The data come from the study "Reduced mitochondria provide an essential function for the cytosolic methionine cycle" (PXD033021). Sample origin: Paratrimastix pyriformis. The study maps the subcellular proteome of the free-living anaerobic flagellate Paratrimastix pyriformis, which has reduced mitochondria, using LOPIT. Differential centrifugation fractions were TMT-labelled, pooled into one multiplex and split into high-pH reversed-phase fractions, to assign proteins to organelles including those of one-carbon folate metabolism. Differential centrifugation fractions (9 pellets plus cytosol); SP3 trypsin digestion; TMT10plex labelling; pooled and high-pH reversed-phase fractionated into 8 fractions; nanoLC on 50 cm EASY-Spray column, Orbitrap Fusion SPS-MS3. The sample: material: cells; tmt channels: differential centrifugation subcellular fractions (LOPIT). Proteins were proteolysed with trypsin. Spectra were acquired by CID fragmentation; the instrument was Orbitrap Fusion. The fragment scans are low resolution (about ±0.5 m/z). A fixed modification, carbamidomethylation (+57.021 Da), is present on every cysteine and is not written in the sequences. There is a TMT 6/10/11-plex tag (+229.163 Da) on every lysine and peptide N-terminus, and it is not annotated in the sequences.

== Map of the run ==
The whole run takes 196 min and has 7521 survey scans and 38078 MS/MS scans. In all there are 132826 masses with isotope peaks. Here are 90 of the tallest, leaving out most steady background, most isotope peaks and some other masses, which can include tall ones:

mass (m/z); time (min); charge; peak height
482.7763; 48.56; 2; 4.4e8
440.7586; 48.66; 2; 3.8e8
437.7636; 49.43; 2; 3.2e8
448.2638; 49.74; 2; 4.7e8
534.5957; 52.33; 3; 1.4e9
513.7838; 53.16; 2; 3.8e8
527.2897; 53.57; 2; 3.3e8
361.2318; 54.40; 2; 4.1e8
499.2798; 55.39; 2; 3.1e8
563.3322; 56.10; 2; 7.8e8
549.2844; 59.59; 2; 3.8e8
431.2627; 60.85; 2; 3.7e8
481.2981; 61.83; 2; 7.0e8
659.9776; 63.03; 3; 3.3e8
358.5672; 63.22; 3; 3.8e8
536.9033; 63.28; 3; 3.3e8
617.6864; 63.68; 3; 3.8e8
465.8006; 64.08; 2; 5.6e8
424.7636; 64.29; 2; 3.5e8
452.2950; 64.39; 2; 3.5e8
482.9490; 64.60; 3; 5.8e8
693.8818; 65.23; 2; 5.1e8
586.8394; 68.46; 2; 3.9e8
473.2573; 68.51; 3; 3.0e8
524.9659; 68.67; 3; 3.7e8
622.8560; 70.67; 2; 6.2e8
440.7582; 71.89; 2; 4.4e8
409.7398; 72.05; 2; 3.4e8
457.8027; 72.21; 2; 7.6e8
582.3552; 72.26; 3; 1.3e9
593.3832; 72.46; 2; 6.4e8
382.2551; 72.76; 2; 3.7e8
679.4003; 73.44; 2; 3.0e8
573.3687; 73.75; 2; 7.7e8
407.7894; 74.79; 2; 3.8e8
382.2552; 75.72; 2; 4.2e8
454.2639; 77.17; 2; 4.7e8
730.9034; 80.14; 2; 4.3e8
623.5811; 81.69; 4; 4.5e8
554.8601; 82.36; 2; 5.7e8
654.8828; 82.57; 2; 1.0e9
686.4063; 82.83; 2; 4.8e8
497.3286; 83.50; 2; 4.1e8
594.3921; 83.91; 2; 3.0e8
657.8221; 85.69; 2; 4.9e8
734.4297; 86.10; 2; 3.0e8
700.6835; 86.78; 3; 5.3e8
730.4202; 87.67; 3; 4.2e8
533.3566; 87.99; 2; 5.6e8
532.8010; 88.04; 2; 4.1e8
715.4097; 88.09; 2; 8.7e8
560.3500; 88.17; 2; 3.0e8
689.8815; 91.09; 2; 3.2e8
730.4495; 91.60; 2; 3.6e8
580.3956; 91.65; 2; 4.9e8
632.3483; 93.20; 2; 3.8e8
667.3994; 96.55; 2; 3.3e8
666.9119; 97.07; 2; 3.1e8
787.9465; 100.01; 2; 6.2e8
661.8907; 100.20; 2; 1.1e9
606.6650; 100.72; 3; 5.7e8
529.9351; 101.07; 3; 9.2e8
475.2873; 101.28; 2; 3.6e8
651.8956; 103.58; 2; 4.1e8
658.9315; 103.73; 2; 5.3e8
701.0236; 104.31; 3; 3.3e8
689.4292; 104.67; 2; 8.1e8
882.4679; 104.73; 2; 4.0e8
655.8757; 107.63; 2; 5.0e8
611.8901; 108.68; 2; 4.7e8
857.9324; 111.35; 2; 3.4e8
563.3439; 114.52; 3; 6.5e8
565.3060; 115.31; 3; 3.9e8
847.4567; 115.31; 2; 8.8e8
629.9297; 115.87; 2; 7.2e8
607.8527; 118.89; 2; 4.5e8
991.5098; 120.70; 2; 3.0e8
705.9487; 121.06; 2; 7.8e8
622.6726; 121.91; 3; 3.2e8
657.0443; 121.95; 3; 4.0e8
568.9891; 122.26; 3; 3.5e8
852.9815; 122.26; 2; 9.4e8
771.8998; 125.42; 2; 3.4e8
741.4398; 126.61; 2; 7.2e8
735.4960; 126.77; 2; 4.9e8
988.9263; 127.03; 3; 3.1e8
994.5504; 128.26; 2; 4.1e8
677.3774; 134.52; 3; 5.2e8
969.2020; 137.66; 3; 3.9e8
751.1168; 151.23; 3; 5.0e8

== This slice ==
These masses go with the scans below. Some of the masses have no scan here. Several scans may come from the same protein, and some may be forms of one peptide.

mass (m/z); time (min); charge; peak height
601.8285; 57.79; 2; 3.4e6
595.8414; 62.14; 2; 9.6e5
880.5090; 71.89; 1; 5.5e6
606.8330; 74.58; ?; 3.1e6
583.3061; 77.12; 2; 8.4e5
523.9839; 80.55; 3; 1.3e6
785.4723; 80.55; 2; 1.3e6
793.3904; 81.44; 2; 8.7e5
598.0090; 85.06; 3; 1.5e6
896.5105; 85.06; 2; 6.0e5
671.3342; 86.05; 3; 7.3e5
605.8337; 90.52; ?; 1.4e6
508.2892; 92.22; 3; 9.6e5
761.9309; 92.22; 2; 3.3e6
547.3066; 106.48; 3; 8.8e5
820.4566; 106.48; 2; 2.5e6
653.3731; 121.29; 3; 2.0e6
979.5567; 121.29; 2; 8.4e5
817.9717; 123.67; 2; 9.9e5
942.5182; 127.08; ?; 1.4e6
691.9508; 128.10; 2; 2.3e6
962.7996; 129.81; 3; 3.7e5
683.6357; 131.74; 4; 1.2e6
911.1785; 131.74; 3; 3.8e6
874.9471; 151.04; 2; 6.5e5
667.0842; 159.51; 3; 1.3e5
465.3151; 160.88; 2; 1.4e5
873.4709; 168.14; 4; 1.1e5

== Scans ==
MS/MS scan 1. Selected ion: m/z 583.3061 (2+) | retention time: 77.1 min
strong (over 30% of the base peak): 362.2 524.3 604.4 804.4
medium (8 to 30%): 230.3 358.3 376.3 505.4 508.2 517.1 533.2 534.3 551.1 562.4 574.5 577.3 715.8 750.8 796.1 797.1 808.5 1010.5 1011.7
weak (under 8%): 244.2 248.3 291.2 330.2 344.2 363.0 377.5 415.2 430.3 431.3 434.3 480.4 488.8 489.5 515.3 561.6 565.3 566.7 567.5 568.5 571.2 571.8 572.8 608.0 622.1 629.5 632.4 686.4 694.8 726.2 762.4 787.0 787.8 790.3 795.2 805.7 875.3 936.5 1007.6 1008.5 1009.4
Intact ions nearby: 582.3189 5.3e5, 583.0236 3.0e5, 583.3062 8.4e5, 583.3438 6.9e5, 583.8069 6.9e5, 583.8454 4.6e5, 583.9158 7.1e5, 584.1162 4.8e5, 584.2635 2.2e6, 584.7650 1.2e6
Likeliest peptide: unidentified

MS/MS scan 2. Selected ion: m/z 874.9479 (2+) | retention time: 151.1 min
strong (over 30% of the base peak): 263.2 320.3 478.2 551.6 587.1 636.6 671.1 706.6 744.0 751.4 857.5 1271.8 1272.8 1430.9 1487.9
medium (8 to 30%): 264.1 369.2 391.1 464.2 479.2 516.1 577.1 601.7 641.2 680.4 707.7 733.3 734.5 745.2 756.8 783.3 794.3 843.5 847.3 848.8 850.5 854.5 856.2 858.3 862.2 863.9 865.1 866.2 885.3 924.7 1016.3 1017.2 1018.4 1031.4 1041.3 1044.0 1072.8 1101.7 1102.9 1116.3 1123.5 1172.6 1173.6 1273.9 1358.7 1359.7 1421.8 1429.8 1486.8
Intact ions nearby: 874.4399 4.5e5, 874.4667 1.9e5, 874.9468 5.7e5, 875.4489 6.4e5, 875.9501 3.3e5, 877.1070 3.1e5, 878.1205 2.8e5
Likeliest peptide: VCPFPAEAAVSAGPF, probability 99%
Protein: DUF1349 domain-containing protein (PAPYR_1843, A0ABQ8URG3)
Matched peaks:
y(2)	263.2
y(3)	320.3
y(5)	478.2
y(5) M+1	479.2
parent-H2O 2+	866.2
b(8)	1101.7
b(9)	1172.6
b(9) M+1	1173.6
b(10)	1271.8
b(11)	1358.7
b(12)	1429.8
b(13)	1486.8

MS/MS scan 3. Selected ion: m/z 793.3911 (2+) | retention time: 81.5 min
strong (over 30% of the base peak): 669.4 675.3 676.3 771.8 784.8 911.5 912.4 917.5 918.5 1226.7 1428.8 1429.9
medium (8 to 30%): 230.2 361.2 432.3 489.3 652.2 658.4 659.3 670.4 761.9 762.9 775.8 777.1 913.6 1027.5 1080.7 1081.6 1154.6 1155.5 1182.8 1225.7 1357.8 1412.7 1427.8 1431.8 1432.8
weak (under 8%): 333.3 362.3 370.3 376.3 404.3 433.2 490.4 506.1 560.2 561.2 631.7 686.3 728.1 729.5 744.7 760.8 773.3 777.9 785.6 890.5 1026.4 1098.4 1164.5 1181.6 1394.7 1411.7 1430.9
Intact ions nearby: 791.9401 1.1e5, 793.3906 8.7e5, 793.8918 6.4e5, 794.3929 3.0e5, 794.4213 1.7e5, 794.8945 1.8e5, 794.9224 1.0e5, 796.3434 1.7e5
Likeliest peptide: MAGADLEYTTER, probability 99%
Protein: Versican core protein (PAPYR_7344, A0ABQ8UJ07)
Matched peaks:
a(1)	333.3
b(1)	361.2
b(1) M+1	362.3
a(2)	404.3
b(2)	432.3
b(3)	489.3
b(3) M+1	490.4
y(4)	506.1
b(4)	560.2
y(5)-NH3	652.2
y(5)	669.4
b(5)	675.3
parent-H2O 2+	784.8
y(7)	911.5
b(7)	917.5
b(7) M+1	918.5
y(8)	1026.4
y(10)	1154.6
b(9)-NH3	1164.5
b(9)	1181.6
y(11)	1225.7
b(11)-NH3	1394.7
b(11)	1411.7

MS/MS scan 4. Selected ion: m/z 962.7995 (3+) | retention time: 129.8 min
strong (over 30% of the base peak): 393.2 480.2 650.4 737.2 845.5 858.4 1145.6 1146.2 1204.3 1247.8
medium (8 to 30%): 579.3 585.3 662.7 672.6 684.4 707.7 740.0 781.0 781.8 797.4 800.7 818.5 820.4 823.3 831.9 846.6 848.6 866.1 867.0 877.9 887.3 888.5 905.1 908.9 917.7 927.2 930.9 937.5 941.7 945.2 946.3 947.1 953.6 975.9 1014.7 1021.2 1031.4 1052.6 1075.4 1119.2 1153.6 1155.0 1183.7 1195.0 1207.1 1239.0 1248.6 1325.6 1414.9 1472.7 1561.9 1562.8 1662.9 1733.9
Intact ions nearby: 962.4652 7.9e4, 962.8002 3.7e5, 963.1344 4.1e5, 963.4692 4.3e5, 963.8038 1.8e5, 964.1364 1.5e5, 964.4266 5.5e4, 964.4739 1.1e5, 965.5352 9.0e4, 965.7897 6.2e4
Likeliest peptide: EASSQLPLQCAFTATDAESAVSSMR, probability 99%
Protein: Versican core protein (PAPYR_7344, A0ABQ8UJ07)
Matched peaks:
y(3)	393.2
y(4)	480.2
y(5)	579.3
y(6)	650.4
y(7) or y(14) 2+	737.2
b(12) 2+	781.8
b(13) 2+	831.9
b(6)	845.5
b(6) M+1	846.6
b(14)-H2O 2+	858.4
y(9)	937.5
b(16) 2+	975.9
y(10)	1052.6
b(18) 2+	1075.4
b(19) 2+	1119.2
b(20)-H2O 2+	1145.6
y(11)	1153.6
b(20) 2+	1155.0
b(9)	1183.7
b(21) 2+	1204.3
b(22) 2+	1247.8
y(13)	1325.6
b(11)	1414.9
y(14)	1472.7
b(12)	1561.9
b(12) M+1	1562.8
b(13)	1662.9
b(14)	1733.9

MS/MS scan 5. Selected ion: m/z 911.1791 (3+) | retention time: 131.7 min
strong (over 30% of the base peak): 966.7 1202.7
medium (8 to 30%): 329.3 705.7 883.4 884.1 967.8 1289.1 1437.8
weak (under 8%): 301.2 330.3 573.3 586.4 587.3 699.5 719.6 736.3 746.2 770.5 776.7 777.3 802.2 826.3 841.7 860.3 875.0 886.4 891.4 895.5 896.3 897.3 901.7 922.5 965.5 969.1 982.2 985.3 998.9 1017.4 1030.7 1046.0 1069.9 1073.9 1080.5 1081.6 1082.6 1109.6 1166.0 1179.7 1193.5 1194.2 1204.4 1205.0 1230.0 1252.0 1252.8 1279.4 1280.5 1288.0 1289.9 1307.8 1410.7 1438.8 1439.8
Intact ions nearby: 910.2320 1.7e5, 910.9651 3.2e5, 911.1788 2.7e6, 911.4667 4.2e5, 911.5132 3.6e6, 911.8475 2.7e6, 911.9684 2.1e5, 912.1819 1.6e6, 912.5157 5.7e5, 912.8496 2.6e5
Likeliest peptide: VPFYGEQENKDPVAIALAGVR, probability 99%
Protein: signal-recognition-particle GTPase (PAPYR_2106, A0ABQ8UQT5)
Matched peaks:
a(1)	301.2
b(1)	329.3
y(8)	770.5
y(13) 2+	777.3
b(11) 2+	883.4
y(10)	966.7
y(10) M+1	967.8
y(17) 2+	998.9
b(14) 2+	1017.4
y(18) 2+	1080.5
b(20) 2+	1279.4

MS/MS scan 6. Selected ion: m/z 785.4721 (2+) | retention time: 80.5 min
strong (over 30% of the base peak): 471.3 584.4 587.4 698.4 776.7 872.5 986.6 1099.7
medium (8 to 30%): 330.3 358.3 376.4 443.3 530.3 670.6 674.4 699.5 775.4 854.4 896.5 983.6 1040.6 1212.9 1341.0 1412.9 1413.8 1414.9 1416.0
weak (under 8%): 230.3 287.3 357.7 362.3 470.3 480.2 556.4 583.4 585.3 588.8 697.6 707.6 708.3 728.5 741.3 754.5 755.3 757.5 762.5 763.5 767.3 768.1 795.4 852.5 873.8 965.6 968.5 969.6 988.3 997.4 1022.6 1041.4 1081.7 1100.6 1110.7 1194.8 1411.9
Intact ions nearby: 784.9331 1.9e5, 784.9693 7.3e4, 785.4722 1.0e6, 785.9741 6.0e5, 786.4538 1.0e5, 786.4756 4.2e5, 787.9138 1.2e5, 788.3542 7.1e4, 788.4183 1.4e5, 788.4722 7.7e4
Likeliest peptide: GAIINPTSGPGK, probability 99%
Protein: Splicing regulatory glutamine/lysine-rich protein 1 (PAPYR_10987, A0ABQ8U7D1)
Matched peaks:
b(1)	287.3
a(2)	330.3
b(2)	358.3
y(1)	376.4
a(3)	443.3
b(3)	471.3
y(3)	530.3
a(4)	556.4
b(4)	584.4
b(4) M+1	585.3
y(4)	587.4
y(5)	674.4
b(5)	698.4
b(5) M+1	699.5
y(6)-H2O	757.5
y(6)	775.4
parent-H2O 2+	776.7
b(6)	795.4
y(7)-H2O	854.4
y(7)	872.5
b(7)	896.5
b(8)-H2O	965.6
y(8)-H2O	968.5
y(8)-NH3	969.6
b(8)	983.6
y(8)	986.6
b(9)-H2O	1022.6
b(9)	1040.6
b(9) M+1	1041.4
y(9)-H2O	1081.7
y(9)	1099.7
y(9) M+1	1100.6
y(10)	1212.9

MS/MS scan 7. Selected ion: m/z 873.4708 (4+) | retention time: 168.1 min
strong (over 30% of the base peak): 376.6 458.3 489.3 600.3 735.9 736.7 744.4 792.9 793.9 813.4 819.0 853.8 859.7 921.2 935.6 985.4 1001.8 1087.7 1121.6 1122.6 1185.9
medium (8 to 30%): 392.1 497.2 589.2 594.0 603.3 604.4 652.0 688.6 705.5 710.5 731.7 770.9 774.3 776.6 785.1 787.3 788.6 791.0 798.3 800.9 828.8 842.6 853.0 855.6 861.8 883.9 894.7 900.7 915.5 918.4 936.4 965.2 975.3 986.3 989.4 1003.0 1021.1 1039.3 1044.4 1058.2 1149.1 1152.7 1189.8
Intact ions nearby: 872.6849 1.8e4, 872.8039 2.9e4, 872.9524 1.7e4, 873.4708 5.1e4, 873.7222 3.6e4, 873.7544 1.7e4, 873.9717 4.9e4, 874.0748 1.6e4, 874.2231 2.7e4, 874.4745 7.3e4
Likeliest peptide: unassigned

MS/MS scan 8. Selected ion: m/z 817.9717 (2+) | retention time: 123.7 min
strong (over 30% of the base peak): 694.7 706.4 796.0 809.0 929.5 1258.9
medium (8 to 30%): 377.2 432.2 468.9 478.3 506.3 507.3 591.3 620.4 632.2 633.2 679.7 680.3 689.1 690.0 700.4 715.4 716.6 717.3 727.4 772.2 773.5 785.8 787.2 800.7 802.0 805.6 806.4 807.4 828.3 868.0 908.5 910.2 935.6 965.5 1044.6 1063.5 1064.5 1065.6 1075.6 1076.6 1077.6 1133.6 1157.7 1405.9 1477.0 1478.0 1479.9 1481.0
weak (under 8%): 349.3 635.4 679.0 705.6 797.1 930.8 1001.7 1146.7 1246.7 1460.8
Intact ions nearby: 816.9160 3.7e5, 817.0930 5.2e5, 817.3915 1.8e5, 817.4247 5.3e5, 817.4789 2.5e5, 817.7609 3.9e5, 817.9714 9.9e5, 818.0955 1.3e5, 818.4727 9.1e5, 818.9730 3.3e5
Likeliest peptide: FTIDTTGPALTLR, probability 99%
Protein: Versican core protein (PAPYR_7344, A0ABQ8UJ07)
Matched peaks:
a(1)	349.3
b(1)	377.2
b(2)	478.3
b(3)	591.3
b(4)	706.4
y(7)	727.4
b(5)	807.4
parent-H2O 2+	809.0
b(6)	908.5
y(9)	929.5
b(7)	965.5
y(10) or b(8)-H2O	1044.6
b(9)	1133.6
y(11)	1157.7
b(10)	1246.7
y(12)	1258.9
b(12)	1460.8

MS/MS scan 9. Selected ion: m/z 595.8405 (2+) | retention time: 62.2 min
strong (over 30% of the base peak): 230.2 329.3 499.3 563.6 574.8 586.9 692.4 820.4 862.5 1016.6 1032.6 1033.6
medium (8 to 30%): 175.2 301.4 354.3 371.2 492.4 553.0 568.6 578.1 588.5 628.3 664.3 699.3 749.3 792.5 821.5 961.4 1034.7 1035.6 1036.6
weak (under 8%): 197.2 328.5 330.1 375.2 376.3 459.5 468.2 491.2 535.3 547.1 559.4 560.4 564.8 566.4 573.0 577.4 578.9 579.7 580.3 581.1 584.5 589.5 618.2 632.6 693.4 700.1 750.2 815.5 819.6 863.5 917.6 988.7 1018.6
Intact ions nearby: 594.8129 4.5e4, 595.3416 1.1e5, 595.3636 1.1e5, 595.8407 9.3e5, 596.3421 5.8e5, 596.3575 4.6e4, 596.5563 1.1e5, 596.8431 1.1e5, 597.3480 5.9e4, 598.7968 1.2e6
Likeliest peptide: VYAEGAPVR, probability 99%
Protein: Versican core protein (PAPYR_7344, A0ABQ8UJ07)
Matched peaks:
y(1)	175.2
a(1)	301.4
b(1)	329.3
y(3)-NH3	354.3
y(3)	371.2
b(2)	492.4
y(5)	499.3
a(3)	535.3
b(3)	563.6
parent-H2O 2+	586.9
y(6)	628.3
a(4)	664.3
b(4)	692.4
b(4) M+1	693.4
y(7)	699.3
y(7) M+1	700.1
b(5)	749.3
b(5) M+1	750.2
a(6)	792.5
b(6)	820.4
b(6) M+1	821.5
y(8)	862.5
y(8) M+1	863.5
b(7)	917.6
b(8)	1016.6

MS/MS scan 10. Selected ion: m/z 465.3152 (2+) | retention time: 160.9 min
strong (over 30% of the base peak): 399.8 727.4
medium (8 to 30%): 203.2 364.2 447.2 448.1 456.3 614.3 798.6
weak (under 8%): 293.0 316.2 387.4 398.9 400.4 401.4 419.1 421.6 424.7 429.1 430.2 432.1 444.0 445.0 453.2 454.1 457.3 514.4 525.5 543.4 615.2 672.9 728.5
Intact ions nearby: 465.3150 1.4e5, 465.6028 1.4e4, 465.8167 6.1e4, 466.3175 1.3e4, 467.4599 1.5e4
Likeliest peptide: SLLALAL, probability 50%; alternatively SILALAL, probability 50%
These differ only by I and L, which have the same mass.
Protein: Voltage-dependent L-type calcium channel subunit alpha-1C (PAPYR_3407, A0ABQ8UPK3)
Matched peaks, taking the likeliest candidate:
y(2)	203.2
parent-H2O 2+	456.3
b(3)	543.4
b(4)	614.3
b(4) M+1	615.2
b(5)	727.4
b(5) M+1	728.5
b(6)	798.6

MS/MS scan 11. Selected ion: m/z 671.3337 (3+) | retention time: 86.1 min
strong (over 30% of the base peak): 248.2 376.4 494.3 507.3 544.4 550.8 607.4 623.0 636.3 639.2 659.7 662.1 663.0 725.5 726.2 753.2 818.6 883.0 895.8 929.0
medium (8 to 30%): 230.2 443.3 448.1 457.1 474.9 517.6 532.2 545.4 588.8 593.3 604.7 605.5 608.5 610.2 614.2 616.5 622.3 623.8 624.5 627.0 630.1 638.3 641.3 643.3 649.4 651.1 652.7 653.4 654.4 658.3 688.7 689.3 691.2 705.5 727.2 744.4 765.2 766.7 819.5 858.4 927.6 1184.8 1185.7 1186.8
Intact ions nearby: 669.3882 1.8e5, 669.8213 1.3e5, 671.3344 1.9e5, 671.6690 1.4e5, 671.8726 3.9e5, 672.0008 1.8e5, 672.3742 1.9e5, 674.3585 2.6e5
Likeliest peptide: HM[+15.9949]QDTELFEEMK, probability 98%
Protein: signal-recognition-particle GTPase (PAPYR_2106, A0ABQ8UQT5)
Matched peaks:
y(1)	376.4
b(6) 2+	494.3
y(2)	507.3
b(7) 2+	550.8
a(3)	614.2
b(8) 2+	624.5
y(3)	636.3
b(9) 2+	688.7
b(10)-H2O 2+	744.4
b(10) 2+	753.2
y(4)	765.2
b(11) 2+	818.6
b(5)	858.4

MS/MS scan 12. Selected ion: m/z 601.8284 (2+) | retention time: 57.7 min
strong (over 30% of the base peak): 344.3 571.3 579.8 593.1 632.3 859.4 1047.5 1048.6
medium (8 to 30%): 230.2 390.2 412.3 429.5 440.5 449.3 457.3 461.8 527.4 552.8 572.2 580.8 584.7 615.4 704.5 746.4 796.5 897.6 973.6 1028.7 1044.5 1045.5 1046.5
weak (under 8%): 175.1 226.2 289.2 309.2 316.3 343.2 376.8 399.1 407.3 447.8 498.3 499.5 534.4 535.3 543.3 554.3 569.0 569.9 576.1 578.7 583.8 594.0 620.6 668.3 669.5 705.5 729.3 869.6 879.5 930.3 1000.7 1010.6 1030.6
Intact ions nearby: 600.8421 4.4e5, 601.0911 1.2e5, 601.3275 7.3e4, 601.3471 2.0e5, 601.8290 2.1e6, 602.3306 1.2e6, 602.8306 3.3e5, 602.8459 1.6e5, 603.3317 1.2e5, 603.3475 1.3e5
Likeliest peptide: NLNPQTMR, probability 99%
Protein: signal-recognition-particle GTPase (PAPYR_2106, A0ABQ8UQT5)
Matched peaks:
y(1)	175.1
y(2)-NH3	289.2
a(1)	316.3
b(1)	344.3
y(3)-NH3	390.2
y(3)	407.3
a(2)	429.5
b(2)	457.3
a(3)	543.3
b(3)-NH3	554.3
b(3)	571.3
b(3) M+1	572.2
parent-H2O 2+	593.1
y(5)	632.3
b(4)	668.3
y(6)-NH3	729.3
y(6)	746.4
b(5)	796.5
y(7)	859.4
a(6)	869.6
b(6)-H2O	879.5
b(6)	897.6
b(7)-H2O	1010.6
b(7)	1028.7

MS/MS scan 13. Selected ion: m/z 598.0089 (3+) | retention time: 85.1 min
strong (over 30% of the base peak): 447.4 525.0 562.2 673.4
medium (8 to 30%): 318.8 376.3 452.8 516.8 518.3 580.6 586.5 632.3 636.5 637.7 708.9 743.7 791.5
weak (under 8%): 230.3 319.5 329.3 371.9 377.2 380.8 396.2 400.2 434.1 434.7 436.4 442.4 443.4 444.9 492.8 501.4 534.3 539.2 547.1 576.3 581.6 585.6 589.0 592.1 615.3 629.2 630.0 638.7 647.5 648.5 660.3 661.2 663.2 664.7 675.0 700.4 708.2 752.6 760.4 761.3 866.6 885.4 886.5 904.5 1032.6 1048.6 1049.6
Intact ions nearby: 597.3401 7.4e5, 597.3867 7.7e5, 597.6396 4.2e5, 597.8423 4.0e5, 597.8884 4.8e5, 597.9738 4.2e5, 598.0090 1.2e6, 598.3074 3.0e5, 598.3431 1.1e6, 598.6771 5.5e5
Likeliest peptide: AGAFSQLQQNAAK, probability 99%
Protein: signal-recognition-particle GTPase (PAPYR_2106, A0ABQ8UQT5)
Matched peaks:
y(1)	376.3
y(1) M+1	377.2
y(6) 2+	444.9
y(2)	447.4
b(7) 2+	452.8
b(8) 2+	516.8
y(3)	518.3
b(4)	576.3
b(9) 2+	580.6
y(4)	632.3
b(5)	663.2
b(11) 2+	673.4
b(12) 2+ or y(11)-H2O 2+	708.9
y(5)	760.4
y(5) M+1	761.3
b(6)	791.5
b(7)	904.5
b(8)	1032.6

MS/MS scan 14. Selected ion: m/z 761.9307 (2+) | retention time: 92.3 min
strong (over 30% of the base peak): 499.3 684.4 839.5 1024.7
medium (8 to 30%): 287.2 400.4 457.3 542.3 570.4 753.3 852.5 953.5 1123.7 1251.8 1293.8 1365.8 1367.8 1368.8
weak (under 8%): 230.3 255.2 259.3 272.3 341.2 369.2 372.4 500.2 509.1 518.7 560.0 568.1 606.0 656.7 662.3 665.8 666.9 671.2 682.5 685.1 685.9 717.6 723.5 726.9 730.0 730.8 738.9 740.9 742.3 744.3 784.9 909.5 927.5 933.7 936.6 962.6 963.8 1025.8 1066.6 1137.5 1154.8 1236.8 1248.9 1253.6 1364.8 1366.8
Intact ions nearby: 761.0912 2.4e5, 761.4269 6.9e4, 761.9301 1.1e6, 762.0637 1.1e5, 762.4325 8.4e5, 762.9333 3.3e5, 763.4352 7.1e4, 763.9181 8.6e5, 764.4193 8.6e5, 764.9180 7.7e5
Likeliest peptide: GLGINPAGDINPR, probability 99%
Protein: signal-recognition-particle GTPase (PAPYR_2106, A0ABQ8UQT5)
Matched peaks:
y(2)-NH3	255.2
a(1)	259.3
y(2)	272.3
b(1)	287.2
y(3)-NH3	369.2
a(2)	372.4
b(2)	400.4
b(3)	457.3
y(4)	499.3
y(4) M+1	500.2
a(4)	542.3
b(4)	570.4
y(6)	671.2
b(5)	684.4
y(7)	742.3
parent-H2O 2+	753.3
y(8)	839.5
b(7)	852.5
b(8)	909.5
y(9)-NH3	936.6
y(9)	953.5
b(9)	1024.7
b(9) M+1	1025.8
y(10)	1066.6
y(11)	1123.7
b(10)	1137.5
y(12)	1236.8
b(11)	1251.8

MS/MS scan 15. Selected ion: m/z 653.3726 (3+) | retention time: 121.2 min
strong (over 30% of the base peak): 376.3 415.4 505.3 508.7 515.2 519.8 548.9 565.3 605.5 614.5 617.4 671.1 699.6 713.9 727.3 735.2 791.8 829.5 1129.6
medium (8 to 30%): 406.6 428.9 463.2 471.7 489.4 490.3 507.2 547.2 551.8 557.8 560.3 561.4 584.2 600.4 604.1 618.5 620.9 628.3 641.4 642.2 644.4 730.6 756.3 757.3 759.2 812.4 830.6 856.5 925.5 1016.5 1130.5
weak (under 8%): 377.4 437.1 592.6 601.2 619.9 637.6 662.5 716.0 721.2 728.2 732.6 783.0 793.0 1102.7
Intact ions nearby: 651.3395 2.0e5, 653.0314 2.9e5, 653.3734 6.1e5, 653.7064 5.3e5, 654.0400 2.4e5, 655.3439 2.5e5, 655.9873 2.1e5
Likeliest peptide: STEPLVCLPNLEK, probability 99%
Protein: F-box domain-containing protein (PAPYR_993, A0ABQ8UTB3)
Matched peaks:
y(1)	376.3
y(1) M+1	377.4
y(5) 2+	415.4
b(6) 2+	428.9
y(6) 2+	471.7
y(2)	505.3
b(7) 2+	508.7
b(3)	547.2
y(7) 2+	551.8
b(8) 2+	565.3
y(3)-H2O	600.4
y(3)-H2O M+1	601.2
b(4)	644.4
b(10) 2+	671.1
b(11) 2+	727.3
y(4)	732.6
b(5)	757.3
b(12)-H2O 2+	783.0
b(12) 2+	791.8
y(5)	829.5
y(5) M+1	830.6
b(6)	856.5
b(7)	1016.5
y(7)	1102.7
b(8)	1129.6
b(8) M+1	1130.5

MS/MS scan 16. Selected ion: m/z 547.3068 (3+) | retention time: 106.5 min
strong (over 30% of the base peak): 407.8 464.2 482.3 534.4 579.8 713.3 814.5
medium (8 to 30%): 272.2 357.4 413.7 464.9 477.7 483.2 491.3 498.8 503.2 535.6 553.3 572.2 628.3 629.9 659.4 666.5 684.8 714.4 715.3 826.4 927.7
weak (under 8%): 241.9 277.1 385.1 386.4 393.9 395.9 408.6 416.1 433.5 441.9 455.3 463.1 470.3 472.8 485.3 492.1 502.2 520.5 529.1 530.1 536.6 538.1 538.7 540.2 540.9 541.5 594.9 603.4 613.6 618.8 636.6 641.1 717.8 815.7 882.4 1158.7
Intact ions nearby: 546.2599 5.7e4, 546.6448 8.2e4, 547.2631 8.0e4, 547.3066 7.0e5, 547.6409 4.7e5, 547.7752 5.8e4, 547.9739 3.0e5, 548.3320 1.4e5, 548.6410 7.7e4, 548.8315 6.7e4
Likeliest peptide: VSSPDVLCAPLPR, probability 99%
Protein: F-box domain-containing protein (PAPYR_993, A0ABQ8UTB3)
Matched peaks:
y(2)	272.2
y(5) 2+	277.1
y(6) 2+	357.4
y(3)	385.1
b(6) 2+	407.8
y(7) 2+	413.7
b(2)	416.1
b(7) 2+ or y(4)-H2O	464.2
y(4)	482.3
y(4) M+1	483.2
b(3)-H2O	485.3
b(3)	503.2
y(5)	553.3
b(9) 2+	579.8
b(10) 2+	628.3
b(11) 2+	684.8
y(6)	713.3
y(6) M+1	714.4
b(5)	715.3
b(6)	814.5
b(6) M+1	815.7
y(7)	826.4
b(7)	927.7
b(9)	1158.7

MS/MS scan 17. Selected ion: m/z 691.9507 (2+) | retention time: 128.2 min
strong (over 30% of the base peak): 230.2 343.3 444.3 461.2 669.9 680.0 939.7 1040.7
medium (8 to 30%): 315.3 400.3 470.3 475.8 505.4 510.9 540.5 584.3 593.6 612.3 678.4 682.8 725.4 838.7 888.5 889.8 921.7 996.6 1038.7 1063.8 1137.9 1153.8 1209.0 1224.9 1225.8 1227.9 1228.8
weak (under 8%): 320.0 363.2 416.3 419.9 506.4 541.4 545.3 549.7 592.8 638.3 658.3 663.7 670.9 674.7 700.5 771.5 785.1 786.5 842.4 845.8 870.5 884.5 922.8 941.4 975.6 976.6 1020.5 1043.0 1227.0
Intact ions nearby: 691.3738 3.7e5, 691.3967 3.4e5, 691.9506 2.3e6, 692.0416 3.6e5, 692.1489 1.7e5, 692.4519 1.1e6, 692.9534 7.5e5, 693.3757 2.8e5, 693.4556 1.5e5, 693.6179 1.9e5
Likeliest peptide: ITPALLTVVAR, probability 99%
Protein: F-box domain-containing protein (PAPYR_993, A0ABQ8UTB3)
Matched peaks:
a(1)	315.3
b(1)	343.3
a(2)	416.3
y(4) or b(2)	444.3
y(9) 2+	470.3
y(5)	545.3
b(4)	612.3
y(6)	658.3
parent-H2O 2+	682.8
b(5)	725.4
y(7)	771.5
b(6)	838.7
y(8)	842.4
b(7)-H2O or y(9)-H2O	921.7
y(9) or b(7)	939.7
b(8)	1038.7
y(10)	1040.7
b(9)	1137.9
b(10)	1209.0

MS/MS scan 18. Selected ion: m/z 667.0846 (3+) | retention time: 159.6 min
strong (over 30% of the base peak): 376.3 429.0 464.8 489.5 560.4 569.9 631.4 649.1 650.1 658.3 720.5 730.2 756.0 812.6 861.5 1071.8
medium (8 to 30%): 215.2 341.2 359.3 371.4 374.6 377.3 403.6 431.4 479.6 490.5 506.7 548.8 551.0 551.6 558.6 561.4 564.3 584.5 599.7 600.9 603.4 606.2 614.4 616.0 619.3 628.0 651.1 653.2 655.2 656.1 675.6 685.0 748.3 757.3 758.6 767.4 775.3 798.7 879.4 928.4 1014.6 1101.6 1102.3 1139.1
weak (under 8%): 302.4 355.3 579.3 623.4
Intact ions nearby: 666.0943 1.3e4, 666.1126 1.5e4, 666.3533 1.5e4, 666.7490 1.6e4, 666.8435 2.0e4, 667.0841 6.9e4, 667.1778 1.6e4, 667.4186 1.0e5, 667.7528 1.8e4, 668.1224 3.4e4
Likeliest peptide: SGGAFVLPLPSLAALK, probability 99%
Protein: Versican core protein (PAPYR_7344, A0ABQ8UJ07)
Matched peaks:
y(1)-NH3	359.3
y(1)	376.3
y(1) M+1	377.3
b(3) or b(7) 2+	431.4
y(7) 2+	464.8
y(2)	489.5
y(2) M+1	490.5
y(3)	560.4
y(3) M+1	561.4
y(9) 2+	569.9
y(4)-NH3	614.4
y(4)	631.4
b(5)	649.1
b(12) 2+	685.0
b(13) 2+	720.5
b(6)	748.3
b(14) 2+	756.0
b(15) 2+	812.6
b(7)	861.5
y(7)	928.4
b(9)	1071.8

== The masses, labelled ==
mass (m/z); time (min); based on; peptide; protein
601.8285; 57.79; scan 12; NLNPQTMR; signal-recognition-particle GTPase (A0ABQ8UQT5)
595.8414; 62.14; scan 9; VYAEGAPVR; Versican core protein (A0ABQ8UJ07)
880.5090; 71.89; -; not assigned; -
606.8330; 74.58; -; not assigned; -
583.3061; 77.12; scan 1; not assigned; -
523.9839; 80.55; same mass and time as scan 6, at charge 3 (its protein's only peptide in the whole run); GAIINPTSGPGK; Splicing regulatory glutamine/lysine-rich protein 1 (A0ABQ8U7D1) (rests on one peptide)
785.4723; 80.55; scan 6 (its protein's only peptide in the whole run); GAIINPTSGPGK; Splicing regulatory glutamine/lysine-rich protein 1 (A0ABQ8U7D1) (rests on one peptide)
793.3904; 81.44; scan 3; MAGADLEYTTER; Versican core protein (A0ABQ8UJ07)
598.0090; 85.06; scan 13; AGAFSQLQQNAAK; signal-recognition-particle GTPase (A0ABQ8UQT5)
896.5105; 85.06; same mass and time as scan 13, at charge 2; AGAFSQLQQNAAK; signal-recognition-particle GTPase (A0ABQ8UQT5)
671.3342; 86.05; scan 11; HM[+15.9949]QDTELFEEMK; signal-recognition-particle GTPase (A0ABQ8UQT5)
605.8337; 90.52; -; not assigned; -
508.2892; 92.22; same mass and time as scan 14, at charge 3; GLGINPAGDINPR; signal-recognition-particle GTPase (A0ABQ8UQT5)
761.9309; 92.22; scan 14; GLGINPAGDINPR; signal-recognition-particle GTPase (A0ABQ8UQT5)
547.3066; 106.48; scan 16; VSSPDVLCAPLPR; F-box domain-containing protein (A0ABQ8UTB3)
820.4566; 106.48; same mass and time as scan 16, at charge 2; VSSPDVLCAPLPR; F-box domain-containing protein (A0ABQ8UTB3)
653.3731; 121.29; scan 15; STEPLVCLPNLEK; F-box domain-containing protein (A0ABQ8UTB3)
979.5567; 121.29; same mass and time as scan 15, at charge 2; STEPLVCLPNLEK; F-box domain-containing protein (A0ABQ8UTB3)
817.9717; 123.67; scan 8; FTIDTTGPALTLR; Versican core protein (A0ABQ8UJ07)
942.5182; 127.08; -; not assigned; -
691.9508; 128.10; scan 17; ITPALLTVVAR; F-box domain-containing protein (A0ABQ8UTB3)
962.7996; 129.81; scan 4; EASSQLPLQCAFTATDAESAVSSMR; Versican core protein (A0ABQ8UJ07)
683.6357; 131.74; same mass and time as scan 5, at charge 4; VPFYGEQENKDPVAIALAGVR; signal-recognition-particle GTPase (A0ABQ8UQT5)
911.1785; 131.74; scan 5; VPFYGEQENKDPVAIALAGVR; signal-recognition-particle GTPase (A0ABQ8UQT5)
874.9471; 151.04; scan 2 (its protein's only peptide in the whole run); VCPFPAEAAVSAGPF; DUF1349 domain-containing protein (A0ABQ8URG3) (rests on one peptide)
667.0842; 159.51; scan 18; SGGAFVLPLPSLAALK; Versican core protein (A0ABQ8UJ07)
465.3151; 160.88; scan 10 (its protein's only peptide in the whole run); SLLALAL (I or L uncertain); Voltage-dependent L-type calcium channel subunit alpha-1C (A0ABQ8UPK3) (rests on one peptide)
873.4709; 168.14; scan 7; not assigned; -

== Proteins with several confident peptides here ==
- Scans 3, 4, 8, 9 and 18: 5 peptides of Versican core protein (PAPYR_7344, A0ABQ8UJ07). These scans cover residues 1252-1260, 1436-1447, 2447-2462, 2499-2511 and 2524-2548 of its 2744 residues.
- Scans 5, 11, 12, 13 and 14: 5 peptides of signal-recognition-particle GTPase (PAPYR_2106, A0ABQ8UQT5). These scans cover residues 142-154, 157-177, 195-206 and 437-457 of its 511 residues.
- Scans 15, 16 and 17: 3 peptides of F-box domain-containing protein (PAPYR_993, A0ABQ8UTB3). These scans cover residues 444-454, 510-522 and 663-675 of its 1094 residues.